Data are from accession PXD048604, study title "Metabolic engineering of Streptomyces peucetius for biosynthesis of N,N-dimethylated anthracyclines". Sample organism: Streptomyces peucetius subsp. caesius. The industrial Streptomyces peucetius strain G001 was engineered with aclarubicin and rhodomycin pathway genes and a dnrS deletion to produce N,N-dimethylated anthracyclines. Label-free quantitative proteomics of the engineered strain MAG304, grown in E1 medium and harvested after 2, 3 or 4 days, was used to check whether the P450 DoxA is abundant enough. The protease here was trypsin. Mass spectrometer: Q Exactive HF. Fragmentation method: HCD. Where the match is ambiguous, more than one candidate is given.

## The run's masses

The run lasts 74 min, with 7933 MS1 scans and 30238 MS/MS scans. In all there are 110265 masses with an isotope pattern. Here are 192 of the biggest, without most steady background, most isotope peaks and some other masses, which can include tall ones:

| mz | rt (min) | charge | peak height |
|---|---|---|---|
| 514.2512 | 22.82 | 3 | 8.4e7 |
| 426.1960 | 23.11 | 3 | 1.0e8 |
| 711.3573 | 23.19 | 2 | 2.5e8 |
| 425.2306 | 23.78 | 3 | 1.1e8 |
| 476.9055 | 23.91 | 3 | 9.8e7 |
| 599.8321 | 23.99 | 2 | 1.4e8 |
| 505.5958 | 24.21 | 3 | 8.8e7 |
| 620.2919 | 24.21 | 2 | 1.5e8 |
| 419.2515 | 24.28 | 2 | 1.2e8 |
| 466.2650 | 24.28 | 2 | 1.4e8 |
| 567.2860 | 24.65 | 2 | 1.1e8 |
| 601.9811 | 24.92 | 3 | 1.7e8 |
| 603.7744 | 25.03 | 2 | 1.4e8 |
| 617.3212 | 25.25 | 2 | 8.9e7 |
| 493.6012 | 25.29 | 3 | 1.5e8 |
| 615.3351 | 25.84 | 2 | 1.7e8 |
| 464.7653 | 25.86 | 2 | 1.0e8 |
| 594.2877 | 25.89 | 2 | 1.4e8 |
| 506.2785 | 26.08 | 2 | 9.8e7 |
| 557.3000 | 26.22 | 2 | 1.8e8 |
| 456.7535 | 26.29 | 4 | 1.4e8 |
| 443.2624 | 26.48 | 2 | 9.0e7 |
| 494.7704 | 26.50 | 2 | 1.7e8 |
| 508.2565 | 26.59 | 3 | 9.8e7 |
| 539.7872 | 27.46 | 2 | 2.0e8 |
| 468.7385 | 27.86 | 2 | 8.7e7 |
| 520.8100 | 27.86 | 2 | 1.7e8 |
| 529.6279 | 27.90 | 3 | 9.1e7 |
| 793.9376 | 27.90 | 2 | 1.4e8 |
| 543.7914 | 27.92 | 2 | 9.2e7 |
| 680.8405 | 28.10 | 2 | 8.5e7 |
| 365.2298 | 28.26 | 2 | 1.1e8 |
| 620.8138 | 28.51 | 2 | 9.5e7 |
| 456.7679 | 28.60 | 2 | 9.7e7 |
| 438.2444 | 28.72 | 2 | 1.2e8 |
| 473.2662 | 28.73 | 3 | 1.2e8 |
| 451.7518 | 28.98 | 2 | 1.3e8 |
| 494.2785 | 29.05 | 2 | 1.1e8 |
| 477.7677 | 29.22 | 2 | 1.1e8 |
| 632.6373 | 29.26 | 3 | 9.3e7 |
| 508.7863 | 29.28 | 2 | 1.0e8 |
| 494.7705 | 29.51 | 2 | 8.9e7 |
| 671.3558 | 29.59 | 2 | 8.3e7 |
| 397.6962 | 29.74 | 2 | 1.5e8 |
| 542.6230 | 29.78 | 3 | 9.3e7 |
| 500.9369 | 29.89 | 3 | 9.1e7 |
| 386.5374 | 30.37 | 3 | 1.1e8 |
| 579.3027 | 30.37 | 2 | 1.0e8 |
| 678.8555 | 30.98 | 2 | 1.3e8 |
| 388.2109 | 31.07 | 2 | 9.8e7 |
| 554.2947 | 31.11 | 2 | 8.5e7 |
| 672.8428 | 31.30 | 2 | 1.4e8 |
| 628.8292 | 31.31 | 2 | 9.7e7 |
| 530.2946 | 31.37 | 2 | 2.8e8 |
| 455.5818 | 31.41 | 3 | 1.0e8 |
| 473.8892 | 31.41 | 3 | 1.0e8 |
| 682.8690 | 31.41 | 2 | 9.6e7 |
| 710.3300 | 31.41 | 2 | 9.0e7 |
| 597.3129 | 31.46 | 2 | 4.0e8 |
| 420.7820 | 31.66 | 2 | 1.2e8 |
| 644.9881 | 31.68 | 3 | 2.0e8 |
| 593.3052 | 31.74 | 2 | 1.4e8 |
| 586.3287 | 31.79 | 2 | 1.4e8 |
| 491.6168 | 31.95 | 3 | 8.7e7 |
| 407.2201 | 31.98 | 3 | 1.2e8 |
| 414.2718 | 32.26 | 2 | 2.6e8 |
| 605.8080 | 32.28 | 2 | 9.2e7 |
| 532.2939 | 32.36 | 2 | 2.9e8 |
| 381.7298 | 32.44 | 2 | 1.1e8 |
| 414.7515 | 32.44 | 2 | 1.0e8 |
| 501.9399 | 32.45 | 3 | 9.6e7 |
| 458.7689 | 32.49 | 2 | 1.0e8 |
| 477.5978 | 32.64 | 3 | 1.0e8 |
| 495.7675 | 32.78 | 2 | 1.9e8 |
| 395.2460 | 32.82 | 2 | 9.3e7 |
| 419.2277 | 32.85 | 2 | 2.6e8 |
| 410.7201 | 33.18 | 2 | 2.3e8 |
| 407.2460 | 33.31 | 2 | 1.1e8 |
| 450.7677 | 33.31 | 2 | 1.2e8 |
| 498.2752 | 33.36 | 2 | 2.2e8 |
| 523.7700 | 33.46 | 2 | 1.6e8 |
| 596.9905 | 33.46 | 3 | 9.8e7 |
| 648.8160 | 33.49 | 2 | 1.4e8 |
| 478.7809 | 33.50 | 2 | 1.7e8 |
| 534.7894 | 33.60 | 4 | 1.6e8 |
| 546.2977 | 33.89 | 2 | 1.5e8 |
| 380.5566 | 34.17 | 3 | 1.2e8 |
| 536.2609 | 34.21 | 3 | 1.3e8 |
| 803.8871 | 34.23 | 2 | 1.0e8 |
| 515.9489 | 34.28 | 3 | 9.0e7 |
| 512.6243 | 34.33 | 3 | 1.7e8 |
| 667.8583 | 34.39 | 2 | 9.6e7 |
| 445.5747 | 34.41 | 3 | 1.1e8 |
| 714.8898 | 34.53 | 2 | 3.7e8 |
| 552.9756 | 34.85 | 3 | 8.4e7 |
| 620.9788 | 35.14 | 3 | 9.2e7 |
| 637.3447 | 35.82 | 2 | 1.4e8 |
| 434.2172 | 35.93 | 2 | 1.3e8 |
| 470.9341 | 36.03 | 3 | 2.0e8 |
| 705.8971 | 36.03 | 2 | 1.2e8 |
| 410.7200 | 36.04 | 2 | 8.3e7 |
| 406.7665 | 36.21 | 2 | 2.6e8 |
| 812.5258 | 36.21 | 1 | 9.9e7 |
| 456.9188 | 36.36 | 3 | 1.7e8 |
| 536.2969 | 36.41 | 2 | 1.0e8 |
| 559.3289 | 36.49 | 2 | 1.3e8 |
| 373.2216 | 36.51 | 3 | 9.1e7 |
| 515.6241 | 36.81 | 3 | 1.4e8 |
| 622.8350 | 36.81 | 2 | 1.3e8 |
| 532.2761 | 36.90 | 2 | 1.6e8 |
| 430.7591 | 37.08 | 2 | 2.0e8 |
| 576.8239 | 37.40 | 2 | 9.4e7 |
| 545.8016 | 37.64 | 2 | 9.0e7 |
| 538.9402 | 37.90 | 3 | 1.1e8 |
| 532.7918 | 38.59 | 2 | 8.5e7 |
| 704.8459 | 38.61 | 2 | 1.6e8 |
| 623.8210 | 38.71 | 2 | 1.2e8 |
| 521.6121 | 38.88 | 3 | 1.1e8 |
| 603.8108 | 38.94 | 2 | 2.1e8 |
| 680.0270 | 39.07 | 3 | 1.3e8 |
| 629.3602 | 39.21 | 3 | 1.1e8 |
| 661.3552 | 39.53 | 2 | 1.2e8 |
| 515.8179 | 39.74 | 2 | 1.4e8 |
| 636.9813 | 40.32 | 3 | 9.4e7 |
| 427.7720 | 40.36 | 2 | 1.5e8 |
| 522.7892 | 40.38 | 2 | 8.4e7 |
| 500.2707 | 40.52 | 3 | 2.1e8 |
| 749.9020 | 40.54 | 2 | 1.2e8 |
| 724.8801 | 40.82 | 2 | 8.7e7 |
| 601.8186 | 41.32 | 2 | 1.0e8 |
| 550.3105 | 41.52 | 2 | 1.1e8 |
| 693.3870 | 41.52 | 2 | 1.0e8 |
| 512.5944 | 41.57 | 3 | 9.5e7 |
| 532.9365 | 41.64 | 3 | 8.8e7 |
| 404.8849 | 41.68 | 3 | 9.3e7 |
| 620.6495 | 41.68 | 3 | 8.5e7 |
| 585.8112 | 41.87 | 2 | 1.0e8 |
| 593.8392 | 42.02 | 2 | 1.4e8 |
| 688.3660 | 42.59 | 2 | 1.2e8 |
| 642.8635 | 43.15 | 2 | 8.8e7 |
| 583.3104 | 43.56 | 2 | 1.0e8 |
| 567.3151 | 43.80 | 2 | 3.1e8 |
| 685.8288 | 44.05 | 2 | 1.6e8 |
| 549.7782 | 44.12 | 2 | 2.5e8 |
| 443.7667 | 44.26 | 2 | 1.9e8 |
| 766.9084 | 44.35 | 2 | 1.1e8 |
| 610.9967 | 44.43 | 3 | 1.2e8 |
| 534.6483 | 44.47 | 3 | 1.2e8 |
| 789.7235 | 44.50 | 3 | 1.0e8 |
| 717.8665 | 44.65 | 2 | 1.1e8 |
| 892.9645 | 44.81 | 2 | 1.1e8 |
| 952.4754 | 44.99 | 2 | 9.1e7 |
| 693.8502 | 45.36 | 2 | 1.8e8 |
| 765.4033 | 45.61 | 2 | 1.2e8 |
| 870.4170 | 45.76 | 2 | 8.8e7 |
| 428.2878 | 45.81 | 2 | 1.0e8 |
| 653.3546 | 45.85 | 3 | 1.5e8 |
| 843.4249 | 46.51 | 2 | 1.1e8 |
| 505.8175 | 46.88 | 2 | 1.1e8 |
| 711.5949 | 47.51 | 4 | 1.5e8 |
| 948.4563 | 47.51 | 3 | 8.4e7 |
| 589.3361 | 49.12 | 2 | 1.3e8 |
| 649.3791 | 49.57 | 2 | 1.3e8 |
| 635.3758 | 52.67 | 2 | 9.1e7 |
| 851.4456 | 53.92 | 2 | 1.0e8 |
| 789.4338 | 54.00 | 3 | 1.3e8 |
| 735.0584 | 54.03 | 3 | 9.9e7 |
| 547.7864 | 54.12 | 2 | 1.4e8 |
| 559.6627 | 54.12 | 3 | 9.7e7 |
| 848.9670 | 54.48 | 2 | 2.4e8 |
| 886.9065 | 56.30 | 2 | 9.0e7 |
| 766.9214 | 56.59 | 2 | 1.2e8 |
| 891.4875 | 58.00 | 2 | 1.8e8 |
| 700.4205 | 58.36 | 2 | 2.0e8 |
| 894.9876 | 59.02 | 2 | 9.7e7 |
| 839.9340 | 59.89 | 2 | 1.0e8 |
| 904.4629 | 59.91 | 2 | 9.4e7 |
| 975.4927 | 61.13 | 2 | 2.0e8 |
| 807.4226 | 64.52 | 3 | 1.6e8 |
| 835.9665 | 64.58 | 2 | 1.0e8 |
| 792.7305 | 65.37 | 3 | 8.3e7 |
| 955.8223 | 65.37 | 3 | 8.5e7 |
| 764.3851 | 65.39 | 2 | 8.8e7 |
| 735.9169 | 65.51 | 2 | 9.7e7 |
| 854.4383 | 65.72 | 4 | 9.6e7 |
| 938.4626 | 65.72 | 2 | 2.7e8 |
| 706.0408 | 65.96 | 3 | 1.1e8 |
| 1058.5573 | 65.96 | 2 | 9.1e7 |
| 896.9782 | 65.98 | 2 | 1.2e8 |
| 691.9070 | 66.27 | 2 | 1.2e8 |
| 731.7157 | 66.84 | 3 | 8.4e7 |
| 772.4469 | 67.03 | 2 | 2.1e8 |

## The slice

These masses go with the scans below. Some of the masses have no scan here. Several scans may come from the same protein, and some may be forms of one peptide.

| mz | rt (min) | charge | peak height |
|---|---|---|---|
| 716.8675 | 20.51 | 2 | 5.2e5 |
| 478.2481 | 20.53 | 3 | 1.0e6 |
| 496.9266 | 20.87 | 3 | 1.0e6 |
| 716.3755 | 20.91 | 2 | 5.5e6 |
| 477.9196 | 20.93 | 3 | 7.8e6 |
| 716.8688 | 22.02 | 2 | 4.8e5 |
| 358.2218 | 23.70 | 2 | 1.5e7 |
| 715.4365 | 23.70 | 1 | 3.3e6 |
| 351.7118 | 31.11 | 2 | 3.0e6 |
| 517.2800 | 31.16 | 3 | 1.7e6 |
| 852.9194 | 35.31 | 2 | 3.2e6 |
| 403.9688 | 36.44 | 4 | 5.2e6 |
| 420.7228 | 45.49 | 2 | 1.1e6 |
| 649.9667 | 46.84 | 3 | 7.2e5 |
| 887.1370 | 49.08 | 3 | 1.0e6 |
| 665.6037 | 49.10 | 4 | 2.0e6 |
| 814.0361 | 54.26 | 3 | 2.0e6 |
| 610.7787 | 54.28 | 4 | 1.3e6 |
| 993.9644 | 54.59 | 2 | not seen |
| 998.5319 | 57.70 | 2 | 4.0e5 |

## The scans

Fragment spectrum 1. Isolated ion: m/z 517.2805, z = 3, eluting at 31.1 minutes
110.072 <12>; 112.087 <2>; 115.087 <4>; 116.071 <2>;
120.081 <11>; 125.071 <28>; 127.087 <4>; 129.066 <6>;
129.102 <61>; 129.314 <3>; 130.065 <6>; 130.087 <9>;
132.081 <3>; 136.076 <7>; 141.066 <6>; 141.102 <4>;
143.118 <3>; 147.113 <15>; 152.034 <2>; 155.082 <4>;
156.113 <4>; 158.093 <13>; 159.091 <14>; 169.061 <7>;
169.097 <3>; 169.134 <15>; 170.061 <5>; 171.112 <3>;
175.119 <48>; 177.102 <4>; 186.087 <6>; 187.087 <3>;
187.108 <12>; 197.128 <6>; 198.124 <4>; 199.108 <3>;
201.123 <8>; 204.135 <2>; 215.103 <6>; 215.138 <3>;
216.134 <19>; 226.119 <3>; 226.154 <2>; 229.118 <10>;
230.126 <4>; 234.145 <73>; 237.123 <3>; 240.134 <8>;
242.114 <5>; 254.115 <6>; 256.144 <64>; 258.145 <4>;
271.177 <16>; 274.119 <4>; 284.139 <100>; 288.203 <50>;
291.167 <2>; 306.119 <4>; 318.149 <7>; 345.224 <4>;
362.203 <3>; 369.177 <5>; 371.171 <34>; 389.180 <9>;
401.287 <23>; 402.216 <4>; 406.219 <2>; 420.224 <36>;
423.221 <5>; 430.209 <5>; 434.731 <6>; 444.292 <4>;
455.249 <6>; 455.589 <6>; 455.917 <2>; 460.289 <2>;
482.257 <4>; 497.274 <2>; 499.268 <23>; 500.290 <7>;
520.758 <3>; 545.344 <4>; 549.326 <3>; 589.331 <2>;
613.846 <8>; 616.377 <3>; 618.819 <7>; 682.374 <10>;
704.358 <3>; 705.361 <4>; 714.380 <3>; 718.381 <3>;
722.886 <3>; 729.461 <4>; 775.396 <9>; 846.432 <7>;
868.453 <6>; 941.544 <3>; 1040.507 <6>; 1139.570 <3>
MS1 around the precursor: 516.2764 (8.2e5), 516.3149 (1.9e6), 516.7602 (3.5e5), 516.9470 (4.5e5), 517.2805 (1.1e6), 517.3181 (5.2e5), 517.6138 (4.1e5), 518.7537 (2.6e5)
Ions assigned: none
Interpretation: no confident match

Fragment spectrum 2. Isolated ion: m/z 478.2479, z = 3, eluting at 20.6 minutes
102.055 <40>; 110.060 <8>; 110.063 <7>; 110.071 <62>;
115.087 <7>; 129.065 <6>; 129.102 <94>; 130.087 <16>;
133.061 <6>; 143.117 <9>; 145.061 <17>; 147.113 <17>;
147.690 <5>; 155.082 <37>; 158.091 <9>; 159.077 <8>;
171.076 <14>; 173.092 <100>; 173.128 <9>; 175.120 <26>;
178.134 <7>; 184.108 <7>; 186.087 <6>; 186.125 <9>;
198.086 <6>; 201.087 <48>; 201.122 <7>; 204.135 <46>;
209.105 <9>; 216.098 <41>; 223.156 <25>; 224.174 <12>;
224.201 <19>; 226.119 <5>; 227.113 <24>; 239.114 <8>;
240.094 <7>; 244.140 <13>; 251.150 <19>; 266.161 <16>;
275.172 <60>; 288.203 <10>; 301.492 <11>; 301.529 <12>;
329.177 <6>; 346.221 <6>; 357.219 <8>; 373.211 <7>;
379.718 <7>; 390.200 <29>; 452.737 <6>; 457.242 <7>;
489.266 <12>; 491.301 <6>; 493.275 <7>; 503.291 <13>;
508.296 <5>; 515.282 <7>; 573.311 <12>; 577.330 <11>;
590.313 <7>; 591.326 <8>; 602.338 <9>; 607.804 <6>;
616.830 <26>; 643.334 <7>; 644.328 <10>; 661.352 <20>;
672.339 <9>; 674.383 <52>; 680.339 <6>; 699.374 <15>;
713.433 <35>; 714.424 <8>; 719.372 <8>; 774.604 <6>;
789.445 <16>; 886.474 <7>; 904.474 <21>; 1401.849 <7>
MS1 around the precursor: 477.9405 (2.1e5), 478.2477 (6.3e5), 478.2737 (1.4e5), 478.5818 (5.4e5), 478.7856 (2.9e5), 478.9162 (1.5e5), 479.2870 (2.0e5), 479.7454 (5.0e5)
Ions assigned:
102.055 Imm-E
129.102 y1-H2O
130.087 y1-NH3
147.113 y1
173.092 a2
186.125 y2-H2O
198.086 internal SGA-H2O
201.087 b2
204.135 y2
216.098 internal SGA
275.172 y3
390.200 y4
452.737 y9^2+
489.266 y5
573.311 y12^2+
590.313 y6
616.830 y13^2+
643.334 y7-H2O
644.328 y7-NH3
661.352 y7
672.339 y14-H2O^2+
789.445 y8
886.474 y9-H2O
904.474 y9
Interpretation: AESGAIDKATVN(deam)AGK
P(correct): 0.99

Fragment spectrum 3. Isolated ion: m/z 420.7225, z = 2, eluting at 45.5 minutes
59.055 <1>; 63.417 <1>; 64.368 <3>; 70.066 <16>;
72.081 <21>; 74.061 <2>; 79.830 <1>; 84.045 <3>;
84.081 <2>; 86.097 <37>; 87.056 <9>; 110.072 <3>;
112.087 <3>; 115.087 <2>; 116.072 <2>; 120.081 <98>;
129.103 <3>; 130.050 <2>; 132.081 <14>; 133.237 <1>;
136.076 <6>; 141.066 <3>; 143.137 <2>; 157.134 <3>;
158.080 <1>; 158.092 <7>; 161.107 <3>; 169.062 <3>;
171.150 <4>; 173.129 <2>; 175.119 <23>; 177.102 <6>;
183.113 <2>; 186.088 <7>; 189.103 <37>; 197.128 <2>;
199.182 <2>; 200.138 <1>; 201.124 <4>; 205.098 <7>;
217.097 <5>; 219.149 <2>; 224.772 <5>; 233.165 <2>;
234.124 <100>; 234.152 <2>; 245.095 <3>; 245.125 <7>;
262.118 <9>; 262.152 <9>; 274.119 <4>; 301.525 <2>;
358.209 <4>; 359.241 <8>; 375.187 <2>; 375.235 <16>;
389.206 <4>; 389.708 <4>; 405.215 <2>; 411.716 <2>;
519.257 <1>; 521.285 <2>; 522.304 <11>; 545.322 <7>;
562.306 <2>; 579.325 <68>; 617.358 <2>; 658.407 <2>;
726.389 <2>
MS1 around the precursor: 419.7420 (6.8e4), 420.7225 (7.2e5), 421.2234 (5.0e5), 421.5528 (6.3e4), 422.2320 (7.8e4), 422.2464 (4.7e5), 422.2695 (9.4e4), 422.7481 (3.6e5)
Ions assigned: none
Interpretation: unknown

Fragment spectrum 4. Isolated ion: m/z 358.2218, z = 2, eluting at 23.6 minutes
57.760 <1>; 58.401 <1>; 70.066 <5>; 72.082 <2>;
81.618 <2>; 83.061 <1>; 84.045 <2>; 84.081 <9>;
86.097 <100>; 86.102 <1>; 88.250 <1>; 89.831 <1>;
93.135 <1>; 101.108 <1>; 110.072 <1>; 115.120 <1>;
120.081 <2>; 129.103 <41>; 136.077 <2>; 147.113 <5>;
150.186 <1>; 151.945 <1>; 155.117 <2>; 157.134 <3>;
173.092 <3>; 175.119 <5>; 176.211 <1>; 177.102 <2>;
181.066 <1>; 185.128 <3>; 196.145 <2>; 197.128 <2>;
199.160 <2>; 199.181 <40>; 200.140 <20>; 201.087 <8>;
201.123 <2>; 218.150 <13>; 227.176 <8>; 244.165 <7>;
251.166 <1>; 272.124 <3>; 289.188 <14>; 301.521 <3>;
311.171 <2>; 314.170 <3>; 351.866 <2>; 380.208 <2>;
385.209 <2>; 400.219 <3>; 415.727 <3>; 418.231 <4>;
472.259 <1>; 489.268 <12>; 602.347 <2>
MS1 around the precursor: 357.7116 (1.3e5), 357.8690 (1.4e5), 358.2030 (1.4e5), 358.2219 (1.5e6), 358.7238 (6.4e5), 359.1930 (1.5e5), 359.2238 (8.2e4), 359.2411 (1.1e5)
Ions assigned:
84.045 Imm-E-H2O
84.081 Imm-K-NH3
86.097 Imm-L/I
101.108 Imm-K
157.134 internal LA-CO
173.092 internal AE-CO
185.128 internal LA
199.181 a2
200.140 y2-H2O
201.087 internal AE
201.123 y2-NH3
218.150 y2
227.176 b2
272.124 internal AEA
289.188 y3
314.170 internal LAE
385.209 internal LAEA
400.219 y4-H2O
418.231 y4
489.268 y5
602.347 y6
Interpretation: LLAEAKA
P(correct): 0.98

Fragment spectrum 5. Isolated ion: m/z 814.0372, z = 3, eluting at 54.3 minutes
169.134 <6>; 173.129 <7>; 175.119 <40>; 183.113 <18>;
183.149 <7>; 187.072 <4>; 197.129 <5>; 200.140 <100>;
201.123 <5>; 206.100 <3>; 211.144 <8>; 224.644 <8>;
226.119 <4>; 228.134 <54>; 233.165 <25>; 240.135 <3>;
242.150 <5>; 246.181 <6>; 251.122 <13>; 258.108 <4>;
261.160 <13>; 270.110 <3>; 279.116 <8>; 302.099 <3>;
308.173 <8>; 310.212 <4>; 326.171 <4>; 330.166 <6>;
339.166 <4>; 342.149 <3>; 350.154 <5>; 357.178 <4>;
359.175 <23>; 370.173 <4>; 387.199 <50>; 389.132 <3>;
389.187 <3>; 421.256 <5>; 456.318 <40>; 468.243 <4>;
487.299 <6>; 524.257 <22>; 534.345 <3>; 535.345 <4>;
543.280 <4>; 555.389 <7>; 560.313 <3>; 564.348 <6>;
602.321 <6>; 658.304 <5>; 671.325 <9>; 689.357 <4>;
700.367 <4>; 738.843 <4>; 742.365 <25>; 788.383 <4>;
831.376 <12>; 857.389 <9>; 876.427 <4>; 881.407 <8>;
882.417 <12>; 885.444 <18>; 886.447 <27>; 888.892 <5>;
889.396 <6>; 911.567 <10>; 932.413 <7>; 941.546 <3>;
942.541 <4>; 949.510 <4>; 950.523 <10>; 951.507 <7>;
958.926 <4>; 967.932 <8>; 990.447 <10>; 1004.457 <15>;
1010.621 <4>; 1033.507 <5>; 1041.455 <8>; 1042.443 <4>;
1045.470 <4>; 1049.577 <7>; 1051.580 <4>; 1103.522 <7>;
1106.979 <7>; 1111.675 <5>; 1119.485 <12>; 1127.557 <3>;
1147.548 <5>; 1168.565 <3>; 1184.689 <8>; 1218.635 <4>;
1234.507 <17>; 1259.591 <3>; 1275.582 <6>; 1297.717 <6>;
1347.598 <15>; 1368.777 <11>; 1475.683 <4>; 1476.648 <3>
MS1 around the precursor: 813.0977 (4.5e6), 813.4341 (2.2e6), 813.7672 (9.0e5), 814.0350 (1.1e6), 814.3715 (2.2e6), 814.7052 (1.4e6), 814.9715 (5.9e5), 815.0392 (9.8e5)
Ions assigned:
175.119 y1
187.072 internal GE
200.140 a2
228.134 b2
251.122 internal MF-CO
279.116 internal MF
302.099 internal N(deam)GE
342.149 b3-NH3
350.154 internal MFA
359.175 b3
370.173 y3-NH3
387.199 y3
389.132 internal SN(deam)GE
524.257 y4
671.325 y5
742.365 y6
831.376 y14^2+
857.389 y7
888.892 y15^2+
889.396 y15^2+ 13C
932.413 y16^2+
958.926 b17^2+
967.932 y17^2+
1004.457 y8
1041.455 y18^2+
1106.979 y19^2+
1119.485 y9
1234.507 y10
1347.598 y11
1475.683 y12
Interpretation: NIMFASN(deam)GEKLDDFDAFHPDR
P(correct): 0.98

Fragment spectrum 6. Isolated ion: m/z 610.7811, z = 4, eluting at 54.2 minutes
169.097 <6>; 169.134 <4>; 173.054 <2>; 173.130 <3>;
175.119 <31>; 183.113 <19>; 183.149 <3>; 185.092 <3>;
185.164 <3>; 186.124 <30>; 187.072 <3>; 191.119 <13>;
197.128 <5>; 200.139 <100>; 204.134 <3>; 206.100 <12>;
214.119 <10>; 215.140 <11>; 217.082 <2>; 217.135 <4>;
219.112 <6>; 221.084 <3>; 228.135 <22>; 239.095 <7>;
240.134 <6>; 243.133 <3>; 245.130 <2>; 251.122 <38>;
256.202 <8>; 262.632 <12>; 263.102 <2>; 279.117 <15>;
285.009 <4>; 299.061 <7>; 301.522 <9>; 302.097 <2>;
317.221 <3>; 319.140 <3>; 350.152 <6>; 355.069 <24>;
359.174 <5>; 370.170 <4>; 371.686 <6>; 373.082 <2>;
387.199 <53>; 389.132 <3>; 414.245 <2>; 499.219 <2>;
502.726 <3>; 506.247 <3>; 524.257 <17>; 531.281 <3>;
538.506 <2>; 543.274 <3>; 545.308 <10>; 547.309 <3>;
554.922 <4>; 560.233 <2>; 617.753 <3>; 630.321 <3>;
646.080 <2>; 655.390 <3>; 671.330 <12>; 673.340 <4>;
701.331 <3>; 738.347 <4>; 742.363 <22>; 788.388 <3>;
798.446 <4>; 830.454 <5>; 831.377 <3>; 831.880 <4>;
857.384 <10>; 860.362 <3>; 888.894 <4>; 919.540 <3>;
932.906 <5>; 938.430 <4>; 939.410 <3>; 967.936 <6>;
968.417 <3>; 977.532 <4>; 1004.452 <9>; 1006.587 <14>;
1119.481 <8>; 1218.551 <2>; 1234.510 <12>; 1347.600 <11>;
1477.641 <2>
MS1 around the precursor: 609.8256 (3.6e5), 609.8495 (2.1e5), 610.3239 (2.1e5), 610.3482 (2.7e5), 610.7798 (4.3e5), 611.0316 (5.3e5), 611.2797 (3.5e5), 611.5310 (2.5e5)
The same neutral mass as scan 5, at another charge and at about the same time. Shared peaks include scan 5's y7, y8, y9, y10, y11, y14^2+, y15^2+ and y17^2+.
Ions assigned:
173.054 internal N(deam)G
175.119 y1
187.072 internal GE
191.119 internal FA-CO
200.139 a2
217.135 internal IM-CO
219.112 internal FA
228.135 b2
245.130 internal IM
251.122 internal MF-CO
262.632 y4^2+
263.102 internal DF
279.117 internal MF
302.097 internal N(deam)GE
350.152 internal MFA
359.174 b3
370.170 y3-NH3
371.686 y6^2+
387.199 y3
389.132 internal SN(deam)GE
502.726 y8^2+
506.247 b4
524.257 y4
617.753 y10^2+
671.330 y5
738.347 y12^2+
742.363 y6
831.377 y14^2+
831.880 y14^2+ 13C
857.384 y7
888.894 y15^2+
967.936 y17^2+
1004.452 y8
1119.481 y9
1234.510 y10
1347.600 y11
Interpretation: NIMFASN(deam)GEKLDDFDAFHPDR
P(correct): 0.90

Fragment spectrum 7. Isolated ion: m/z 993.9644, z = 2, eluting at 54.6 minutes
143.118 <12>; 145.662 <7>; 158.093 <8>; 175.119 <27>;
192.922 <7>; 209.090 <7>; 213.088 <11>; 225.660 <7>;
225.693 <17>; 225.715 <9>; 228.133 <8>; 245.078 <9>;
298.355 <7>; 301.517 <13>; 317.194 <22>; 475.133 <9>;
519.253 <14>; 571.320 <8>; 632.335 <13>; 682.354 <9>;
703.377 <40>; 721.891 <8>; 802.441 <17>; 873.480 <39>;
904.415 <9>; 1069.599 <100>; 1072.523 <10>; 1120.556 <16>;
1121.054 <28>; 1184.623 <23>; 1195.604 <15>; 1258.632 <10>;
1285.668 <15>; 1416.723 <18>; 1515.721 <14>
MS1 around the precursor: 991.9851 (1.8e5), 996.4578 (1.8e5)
Ions assigned:
158.093 y1-NH3
175.119 y1
213.088 internal DP
228.133 b3
245.078 internal DE
317.194 y3
475.133 internal DEDD
519.253 y5
632.335 y6
703.377 y7
802.441 y8
873.480 y9
1069.599 y11
1184.623 y12
1285.668 y13
1515.721 y15
Interpretation: GAVDEDDTDPVAVALSDAAR
P(correct): 0.99
Source protein: Presqualene diphosphate synthase HpnD (hpnD, A0ABY6IFH0)

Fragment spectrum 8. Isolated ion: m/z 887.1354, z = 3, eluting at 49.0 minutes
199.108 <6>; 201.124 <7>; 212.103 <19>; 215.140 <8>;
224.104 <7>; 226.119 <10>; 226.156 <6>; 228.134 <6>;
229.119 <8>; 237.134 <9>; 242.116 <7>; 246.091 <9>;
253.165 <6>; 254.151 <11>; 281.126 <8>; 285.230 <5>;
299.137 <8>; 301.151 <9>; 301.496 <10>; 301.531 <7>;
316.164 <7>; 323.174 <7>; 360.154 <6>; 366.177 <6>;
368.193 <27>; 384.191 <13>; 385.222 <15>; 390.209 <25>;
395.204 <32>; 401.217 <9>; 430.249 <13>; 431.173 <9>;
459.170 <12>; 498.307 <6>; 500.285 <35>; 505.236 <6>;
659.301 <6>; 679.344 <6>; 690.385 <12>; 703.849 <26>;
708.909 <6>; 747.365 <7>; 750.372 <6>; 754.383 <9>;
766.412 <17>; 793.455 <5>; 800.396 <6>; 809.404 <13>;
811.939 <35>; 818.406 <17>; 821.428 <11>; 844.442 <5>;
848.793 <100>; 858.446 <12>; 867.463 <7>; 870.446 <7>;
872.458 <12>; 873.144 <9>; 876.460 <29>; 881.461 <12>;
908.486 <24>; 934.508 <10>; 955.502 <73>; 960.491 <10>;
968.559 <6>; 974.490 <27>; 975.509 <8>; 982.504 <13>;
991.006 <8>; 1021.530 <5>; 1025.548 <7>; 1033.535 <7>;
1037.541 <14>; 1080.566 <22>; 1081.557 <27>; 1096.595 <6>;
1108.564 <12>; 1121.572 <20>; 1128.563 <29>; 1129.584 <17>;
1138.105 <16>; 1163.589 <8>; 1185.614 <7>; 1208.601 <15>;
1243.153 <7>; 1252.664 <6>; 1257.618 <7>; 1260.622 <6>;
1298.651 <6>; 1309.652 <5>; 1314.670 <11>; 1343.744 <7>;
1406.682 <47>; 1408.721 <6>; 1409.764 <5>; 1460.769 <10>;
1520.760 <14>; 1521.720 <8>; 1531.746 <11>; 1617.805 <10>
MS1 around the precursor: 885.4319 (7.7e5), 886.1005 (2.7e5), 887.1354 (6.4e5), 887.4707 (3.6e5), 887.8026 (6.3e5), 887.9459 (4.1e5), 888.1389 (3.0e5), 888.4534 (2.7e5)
Ions assigned:
201.124 a2
229.119 b2
368.193 b3-NH3
384.191 y3-NH3
385.222 b3
401.217 y3
498.307 b4
500.285 y4
766.412 b14^2+
793.455 b7
811.939 y15^2+
848.793 y23^3+
867.463 y16-H2O^2+
876.460 y16^2+
881.461 prec-NH3^3+
908.486 b8
934.508 b18^2+
960.491 y8
982.504 y18^2+
1037.541 b9
1080.566 b20^2+
1081.557 y20^2+
1108.564 b10
1121.572 b21-NH3^2+
1128.563 y10
1129.584 y21-NH3^2+
1138.105 y21^2+
1243.153 b23^2+
Interpretation: DLRLPTPDEAPLGRPAPAYEVPER
P(correct): 0.99

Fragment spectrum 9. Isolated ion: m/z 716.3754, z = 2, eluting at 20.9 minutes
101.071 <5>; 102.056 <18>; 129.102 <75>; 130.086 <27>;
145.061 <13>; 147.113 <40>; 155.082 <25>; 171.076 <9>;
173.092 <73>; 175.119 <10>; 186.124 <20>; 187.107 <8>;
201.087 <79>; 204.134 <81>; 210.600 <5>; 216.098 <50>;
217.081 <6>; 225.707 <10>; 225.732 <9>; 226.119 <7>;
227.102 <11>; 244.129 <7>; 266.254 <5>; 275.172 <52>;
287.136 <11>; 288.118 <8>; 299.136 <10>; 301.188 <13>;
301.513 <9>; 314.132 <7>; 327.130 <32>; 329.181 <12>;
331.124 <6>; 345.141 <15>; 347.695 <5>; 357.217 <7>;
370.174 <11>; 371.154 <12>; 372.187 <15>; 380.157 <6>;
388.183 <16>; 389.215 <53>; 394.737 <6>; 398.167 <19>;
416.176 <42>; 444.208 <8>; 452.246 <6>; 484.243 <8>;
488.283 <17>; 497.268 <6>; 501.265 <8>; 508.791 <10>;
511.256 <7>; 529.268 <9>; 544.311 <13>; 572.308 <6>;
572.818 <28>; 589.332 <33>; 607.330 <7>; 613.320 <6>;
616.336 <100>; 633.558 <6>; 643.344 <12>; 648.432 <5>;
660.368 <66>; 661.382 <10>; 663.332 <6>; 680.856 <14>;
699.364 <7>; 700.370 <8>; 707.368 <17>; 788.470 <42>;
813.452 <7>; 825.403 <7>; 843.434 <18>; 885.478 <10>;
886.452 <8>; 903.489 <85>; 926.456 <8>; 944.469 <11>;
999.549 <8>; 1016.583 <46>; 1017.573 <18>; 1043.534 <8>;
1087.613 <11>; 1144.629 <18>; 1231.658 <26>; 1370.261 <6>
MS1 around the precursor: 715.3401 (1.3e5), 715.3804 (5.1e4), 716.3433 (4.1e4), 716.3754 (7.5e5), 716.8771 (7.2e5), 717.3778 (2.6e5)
Against scan 2, this peptide measures about 0.99 Da lighter. The peaks in common include scan 2's b2, y1, y2 and y3. Moved by the same mass: that scan's y4 to 389.215, y5 to 488.283, y6 to 589.332, y7 to 660.368, y8 to 788.470.
Ions assigned:
102.056 Imm-E
129.102 y1-H2O
130.086 y1-NH3
145.061 internal SG
147.113 y1
173.092 a2
186.124 y2-H2O
187.107 y2-NH3
201.087 b2
204.134 y2
216.098 internal SGA
217.081 internal ES
244.129 internal DK
275.172 y3
288.118 b3
301.188 internal KAT
327.130 b4-H2O
329.181 internal SGAI
345.141 b4
357.217 internal IDK
372.187 y4-NH3
388.183 a5
389.215 y4
394.737 y8^2+
398.167 b5-H2O
416.176 b5
452.246 y9^2+
488.283 y5
501.265 a6
508.791 y10^2+
511.256 b6-H2O
529.268 b6
544.311 y11^2+
572.308 y6-NH3
572.818 y12^2+
589.332 y6
607.330 y13-H2O^2+
616.336 y13^2+
643.344 y7-NH3
660.368 y7
680.856 y14^2+
707.368 prec-H2O^2+
788.470 y8
825.403 b9-H2O
843.434 b9
885.478 y9-H2O
886.452 y9-NH3
903.489 y9
926.456 b10-H2O
944.469 b10
999.549 y10-NH3
1016.583 y10
1043.534 b11
1087.613 y11
1144.629 y12
1231.658 y13
Interpretation: AESGAIDKATVNAGK
P(correct): 0.99

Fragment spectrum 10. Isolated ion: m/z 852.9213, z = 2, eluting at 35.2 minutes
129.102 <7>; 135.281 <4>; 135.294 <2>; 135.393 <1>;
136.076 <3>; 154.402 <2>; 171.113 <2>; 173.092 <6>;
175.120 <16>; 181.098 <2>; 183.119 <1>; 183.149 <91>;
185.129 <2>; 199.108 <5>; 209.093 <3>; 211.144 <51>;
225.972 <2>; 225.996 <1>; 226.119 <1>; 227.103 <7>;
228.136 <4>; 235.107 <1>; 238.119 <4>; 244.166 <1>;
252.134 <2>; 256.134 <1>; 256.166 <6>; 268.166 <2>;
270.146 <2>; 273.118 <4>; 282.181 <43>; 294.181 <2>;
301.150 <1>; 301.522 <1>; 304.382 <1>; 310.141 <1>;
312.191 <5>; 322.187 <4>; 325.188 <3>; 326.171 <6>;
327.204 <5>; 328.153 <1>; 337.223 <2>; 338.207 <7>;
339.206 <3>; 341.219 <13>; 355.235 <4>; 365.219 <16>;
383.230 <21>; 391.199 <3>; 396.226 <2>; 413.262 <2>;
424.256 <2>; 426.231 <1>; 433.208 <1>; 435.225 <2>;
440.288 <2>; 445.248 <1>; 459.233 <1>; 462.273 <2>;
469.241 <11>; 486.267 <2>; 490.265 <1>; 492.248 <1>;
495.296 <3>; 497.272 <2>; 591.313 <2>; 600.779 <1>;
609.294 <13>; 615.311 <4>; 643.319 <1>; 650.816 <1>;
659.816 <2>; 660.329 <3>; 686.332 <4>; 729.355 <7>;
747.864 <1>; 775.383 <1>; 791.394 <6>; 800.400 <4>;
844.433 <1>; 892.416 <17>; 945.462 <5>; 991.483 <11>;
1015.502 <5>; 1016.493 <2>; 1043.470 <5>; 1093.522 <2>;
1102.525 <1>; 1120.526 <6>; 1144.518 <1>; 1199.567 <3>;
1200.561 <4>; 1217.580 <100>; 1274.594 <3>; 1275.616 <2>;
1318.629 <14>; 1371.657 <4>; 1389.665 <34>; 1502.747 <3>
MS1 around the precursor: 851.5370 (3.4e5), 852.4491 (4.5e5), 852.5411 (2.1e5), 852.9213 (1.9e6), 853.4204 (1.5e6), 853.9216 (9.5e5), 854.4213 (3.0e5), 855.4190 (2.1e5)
Ions assigned: none
Interpretation: unknown

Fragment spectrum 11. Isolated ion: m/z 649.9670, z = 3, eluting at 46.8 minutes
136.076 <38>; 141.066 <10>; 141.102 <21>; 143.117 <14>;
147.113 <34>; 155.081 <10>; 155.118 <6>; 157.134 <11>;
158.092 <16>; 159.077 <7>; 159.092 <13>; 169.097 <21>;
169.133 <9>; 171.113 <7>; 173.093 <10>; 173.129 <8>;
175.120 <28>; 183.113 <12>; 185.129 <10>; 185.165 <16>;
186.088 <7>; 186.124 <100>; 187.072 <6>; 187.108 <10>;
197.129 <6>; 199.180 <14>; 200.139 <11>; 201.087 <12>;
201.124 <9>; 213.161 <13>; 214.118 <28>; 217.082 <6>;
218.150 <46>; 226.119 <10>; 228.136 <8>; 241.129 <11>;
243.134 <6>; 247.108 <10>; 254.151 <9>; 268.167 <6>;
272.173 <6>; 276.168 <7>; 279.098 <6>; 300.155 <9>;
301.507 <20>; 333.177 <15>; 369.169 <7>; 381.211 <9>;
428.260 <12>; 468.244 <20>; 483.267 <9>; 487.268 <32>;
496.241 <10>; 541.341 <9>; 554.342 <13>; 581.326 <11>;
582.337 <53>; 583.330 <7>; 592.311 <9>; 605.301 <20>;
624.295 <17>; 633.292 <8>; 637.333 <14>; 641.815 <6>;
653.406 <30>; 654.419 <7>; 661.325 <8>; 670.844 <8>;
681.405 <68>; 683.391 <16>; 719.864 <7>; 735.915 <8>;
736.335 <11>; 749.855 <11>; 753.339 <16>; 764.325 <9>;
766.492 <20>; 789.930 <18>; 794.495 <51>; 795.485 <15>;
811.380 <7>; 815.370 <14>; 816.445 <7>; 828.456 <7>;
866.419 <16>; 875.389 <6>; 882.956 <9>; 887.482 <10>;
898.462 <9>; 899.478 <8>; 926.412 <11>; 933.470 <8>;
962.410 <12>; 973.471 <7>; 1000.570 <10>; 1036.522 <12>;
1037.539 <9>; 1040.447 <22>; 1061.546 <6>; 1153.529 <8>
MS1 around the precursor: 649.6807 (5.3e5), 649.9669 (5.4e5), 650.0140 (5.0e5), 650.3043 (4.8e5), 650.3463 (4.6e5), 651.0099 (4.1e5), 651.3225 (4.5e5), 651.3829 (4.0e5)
Ions assigned: none
Interpretation: no reliable match

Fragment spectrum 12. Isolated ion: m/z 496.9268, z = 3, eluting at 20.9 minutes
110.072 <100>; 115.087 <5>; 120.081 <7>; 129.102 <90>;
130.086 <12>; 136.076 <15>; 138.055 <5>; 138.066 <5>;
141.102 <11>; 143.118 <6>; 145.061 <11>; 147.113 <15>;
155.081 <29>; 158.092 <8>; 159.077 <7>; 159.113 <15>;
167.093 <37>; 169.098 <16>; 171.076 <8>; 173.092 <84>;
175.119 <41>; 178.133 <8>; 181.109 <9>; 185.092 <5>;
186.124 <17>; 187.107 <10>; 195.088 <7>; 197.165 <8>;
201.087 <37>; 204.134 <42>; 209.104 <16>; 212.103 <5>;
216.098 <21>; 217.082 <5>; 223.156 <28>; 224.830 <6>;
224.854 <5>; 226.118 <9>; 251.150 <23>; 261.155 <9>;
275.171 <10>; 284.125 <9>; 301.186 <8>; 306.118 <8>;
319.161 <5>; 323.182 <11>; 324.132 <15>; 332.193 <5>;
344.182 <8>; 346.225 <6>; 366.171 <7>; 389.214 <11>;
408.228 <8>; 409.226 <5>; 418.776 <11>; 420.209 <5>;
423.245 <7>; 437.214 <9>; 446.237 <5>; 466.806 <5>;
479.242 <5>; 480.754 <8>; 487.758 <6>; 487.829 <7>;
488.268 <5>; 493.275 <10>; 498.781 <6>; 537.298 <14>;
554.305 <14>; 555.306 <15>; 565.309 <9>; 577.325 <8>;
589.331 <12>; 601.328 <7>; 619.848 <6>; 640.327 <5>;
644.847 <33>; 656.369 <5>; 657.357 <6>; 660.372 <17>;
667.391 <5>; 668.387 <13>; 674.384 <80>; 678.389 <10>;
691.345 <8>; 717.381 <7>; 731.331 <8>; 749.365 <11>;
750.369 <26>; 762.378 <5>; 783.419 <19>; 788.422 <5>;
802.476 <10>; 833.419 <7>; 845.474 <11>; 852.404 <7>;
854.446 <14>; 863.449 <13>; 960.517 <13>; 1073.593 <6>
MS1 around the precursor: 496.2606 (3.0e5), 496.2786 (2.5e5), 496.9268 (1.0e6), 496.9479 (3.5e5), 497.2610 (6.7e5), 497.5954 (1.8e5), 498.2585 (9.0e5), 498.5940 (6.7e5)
Compared with scan 9, this peptide measures about 57.02 Da heavier. Shared peaks include scan 9's b2, y1, y2, y3, y4, y6 and y7. Shifted by that mass, divided by the ion's charge: scan 9's y8 to 845.474, y8^2+ to 423.245, y9 to 960.517, y9^2+ to 480.754, y10 to 1073.593.
Ions assigned:
129.102 y1-H2O
130.086 y1-NH3
147.113 y1
173.092 a2
186.124 y2-H2O
187.107 y2-NH3
201.087 b2
204.134 y2
216.098 internal SGA
275.171 y3
389.214 y4
423.245 y8^2+
480.754 y9^2+
537.298 y10^2+
589.331 y6
601.328 y12^2+
644.847 y13^2+
660.372 y7
845.474 y8
960.517 y9
1073.593 y10
Interpretation: AESGAIDK(cam)ATVNAGK
P(correct): 0.75

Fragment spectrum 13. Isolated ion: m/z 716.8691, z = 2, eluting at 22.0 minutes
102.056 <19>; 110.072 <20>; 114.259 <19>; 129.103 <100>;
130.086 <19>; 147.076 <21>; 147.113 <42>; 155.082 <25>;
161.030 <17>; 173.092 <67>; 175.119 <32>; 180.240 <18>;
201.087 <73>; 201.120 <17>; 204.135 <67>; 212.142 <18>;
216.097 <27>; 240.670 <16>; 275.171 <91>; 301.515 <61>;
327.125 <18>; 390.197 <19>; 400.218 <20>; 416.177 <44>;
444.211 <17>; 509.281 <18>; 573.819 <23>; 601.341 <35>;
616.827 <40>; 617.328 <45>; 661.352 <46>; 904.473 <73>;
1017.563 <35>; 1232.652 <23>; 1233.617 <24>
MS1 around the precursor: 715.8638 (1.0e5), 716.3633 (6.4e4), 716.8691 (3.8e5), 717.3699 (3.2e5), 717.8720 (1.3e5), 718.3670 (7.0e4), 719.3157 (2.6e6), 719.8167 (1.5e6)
The same neutral mass as scan 2, in a different charge state. Recurring here: that scan's b2, y1, y2, y3, y4, y7, y9 and y13^2+.
Ions assigned:
102.056 Imm-E
129.103 y1-H2O
130.086 y1-NH3
147.113 y1
173.092 a2
201.087 b2
204.135 y2
216.097 internal SGA
275.171 y3
327.125 b4-H2O
390.197 y4
416.177 b5
509.281 y10^2+
616.827 y13^2+
617.328 y13^2+ 13C
661.352 y7
904.473 y9
1017.563 y10
1232.652 y13
Interpretation: AESGAIDKATVN(deam)AGK
P(correct): 0.99

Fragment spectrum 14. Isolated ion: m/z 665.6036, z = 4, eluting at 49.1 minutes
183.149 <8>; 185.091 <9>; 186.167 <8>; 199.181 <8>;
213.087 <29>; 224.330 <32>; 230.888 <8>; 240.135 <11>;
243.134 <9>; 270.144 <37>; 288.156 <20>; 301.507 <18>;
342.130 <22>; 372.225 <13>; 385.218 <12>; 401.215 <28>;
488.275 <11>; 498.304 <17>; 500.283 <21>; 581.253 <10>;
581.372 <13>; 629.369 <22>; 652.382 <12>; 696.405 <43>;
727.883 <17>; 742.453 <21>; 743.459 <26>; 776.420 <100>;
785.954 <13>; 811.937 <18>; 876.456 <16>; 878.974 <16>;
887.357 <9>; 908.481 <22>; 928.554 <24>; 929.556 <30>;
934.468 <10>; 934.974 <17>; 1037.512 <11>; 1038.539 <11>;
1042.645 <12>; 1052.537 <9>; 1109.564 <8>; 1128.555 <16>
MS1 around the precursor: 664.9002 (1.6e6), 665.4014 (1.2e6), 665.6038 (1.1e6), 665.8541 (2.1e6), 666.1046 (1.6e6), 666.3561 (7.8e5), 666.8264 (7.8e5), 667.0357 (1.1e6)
Same neutral mass as scan 8, at another charge and at about the same time. Shared peaks include that scan's b3, b4, b8, y3, y4, y10, y15^2+ and y16^2+.
Ions assigned:
240.135 internal APA
342.130 internal PDE
385.218 b3
401.215 y3
498.304 b4
500.283 y4
696.405 b6
727.883 y13^2+
776.420 y14^2+
811.937 y15^2+
876.456 y16^2+
908.481 b8
1037.512 b9
1128.555 y10
Interpretation: DLRLPTPDEAPLGRPAPAYEVPER
P(correct): 0.90

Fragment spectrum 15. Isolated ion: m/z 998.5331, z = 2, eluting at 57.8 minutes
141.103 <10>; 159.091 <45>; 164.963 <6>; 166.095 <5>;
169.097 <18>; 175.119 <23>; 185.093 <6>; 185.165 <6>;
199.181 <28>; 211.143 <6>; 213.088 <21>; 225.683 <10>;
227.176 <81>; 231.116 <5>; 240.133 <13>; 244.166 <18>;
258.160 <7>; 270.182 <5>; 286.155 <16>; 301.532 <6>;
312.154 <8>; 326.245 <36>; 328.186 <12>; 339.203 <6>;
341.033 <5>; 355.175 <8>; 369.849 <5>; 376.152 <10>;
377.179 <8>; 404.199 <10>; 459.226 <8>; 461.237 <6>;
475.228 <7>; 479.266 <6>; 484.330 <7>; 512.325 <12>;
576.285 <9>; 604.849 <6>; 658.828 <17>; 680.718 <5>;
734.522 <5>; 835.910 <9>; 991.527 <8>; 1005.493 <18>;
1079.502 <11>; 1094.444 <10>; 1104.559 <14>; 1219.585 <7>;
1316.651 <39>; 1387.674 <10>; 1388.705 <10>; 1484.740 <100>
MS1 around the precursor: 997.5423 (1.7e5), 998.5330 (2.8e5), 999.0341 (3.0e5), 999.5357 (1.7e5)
Ions assigned:
141.103 internal PA-CO
159.091 Imm-W
169.097 internal PA
175.119 y1
185.093 internal PD-CO
199.181 a2
213.088 internal PD
227.176 b2
258.160 internal VW-CO
286.155 internal VW
312.154 internal PDV
326.245 b3
355.175 internal WPA
377.179 y3
484.330 a4
512.325 b4
658.828 y12^2+
835.910 y15^2+
1005.493 y9
1104.559 y10
1219.585 y11
1316.651 y12
1387.674 y13
1484.740 y14
Interpretation: LLVWPAPDVSTQQALSDR
P(correct): 0.99

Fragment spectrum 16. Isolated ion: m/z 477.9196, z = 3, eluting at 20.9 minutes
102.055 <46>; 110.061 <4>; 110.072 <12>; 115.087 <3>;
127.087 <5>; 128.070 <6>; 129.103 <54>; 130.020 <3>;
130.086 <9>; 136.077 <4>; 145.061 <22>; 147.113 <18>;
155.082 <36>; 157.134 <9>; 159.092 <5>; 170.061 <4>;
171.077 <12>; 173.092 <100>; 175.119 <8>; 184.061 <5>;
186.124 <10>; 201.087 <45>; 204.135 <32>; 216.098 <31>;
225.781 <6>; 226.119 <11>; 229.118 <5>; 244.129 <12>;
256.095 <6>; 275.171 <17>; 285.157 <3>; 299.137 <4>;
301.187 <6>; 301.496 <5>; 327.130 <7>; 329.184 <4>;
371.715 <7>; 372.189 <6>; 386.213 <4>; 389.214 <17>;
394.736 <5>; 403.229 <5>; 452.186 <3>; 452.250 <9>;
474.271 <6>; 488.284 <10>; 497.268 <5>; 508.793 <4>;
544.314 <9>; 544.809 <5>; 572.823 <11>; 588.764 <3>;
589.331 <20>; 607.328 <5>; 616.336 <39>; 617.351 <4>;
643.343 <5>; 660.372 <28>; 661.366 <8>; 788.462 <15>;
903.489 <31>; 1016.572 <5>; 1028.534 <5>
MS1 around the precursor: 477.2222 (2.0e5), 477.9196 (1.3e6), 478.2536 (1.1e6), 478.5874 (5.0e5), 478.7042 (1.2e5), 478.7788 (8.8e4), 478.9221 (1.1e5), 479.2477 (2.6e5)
Same neutral mass as scan 9, in a different charge state and at about the same time. The peaks in common include that scan's y8^2+, y9, y9^2+, y10, y10^2+, y11^2+, y12^2+ and y13^2+.
Ions assigned:
102.055 Imm-E
129.103 y1-H2O
130.086 y1-NH3
145.061 internal SG
147.113 y1
173.092 a2
186.124 y2-H2O
201.087 b2
204.135 y2
216.098 internal SGA
229.118 internal ID
244.129 internal DK
275.171 y3
285.157 internal VNA
301.187 internal KAT
327.130 b4-H2O
329.184 internal SGAI
372.189 y4-NH3
389.214 y4
394.736 y8^2+
452.250 y9^2+
488.284 y5
508.793 y10^2+
544.314 y11^2+
572.823 y12^2+
589.331 y6
607.328 y13-H2O^2+
616.336 y13^2+
643.343 y7-NH3
660.372 y7
788.462 y8
903.489 y9
1016.572 y10
Interpretation: AESGAIDKATVNAGK
P(correct): 0.99

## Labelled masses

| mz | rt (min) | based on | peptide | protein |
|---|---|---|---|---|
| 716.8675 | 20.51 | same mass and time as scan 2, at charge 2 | AESGAIDKATVN(deam)AGK | - |
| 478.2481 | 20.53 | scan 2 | AESGAIDKATVN(deam)AGK | - |
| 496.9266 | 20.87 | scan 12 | AESGAIDK(cam)ATVNAGK (uncertain) | - |
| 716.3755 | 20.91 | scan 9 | AESGAIDKATVNAGK | - |
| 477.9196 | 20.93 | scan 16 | AESGAIDKATVNAGK | - |
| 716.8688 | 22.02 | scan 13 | AESGAIDKATVN(deam)AGK | - |
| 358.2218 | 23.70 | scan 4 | LLAEAKA | - |
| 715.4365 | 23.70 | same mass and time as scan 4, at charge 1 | LLAEAKA | - |
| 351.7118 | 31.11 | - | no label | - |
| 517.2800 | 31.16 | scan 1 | no label | - |
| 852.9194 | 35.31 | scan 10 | no label | - |
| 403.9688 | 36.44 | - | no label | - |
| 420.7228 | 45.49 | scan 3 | no label | - |
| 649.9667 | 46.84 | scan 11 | no label | - |
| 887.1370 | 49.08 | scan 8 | DLRLPTPDEAPLGRPAPAYEVPER | - |
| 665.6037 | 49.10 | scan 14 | DLRLPTPDEAPLGRPAPAYEVPER | - |
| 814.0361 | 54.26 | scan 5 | NIMFASN(deam)GEKLDDFDAFHPDR | - |
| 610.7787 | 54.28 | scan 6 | NIMFASN(deam)GEKLDDFDAFHPDR | - |
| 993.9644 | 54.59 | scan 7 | GAVDEDDTDPVAVALSDAAR | hpnD |
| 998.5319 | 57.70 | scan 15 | LLVWPAPDVSTQQALSDR | - |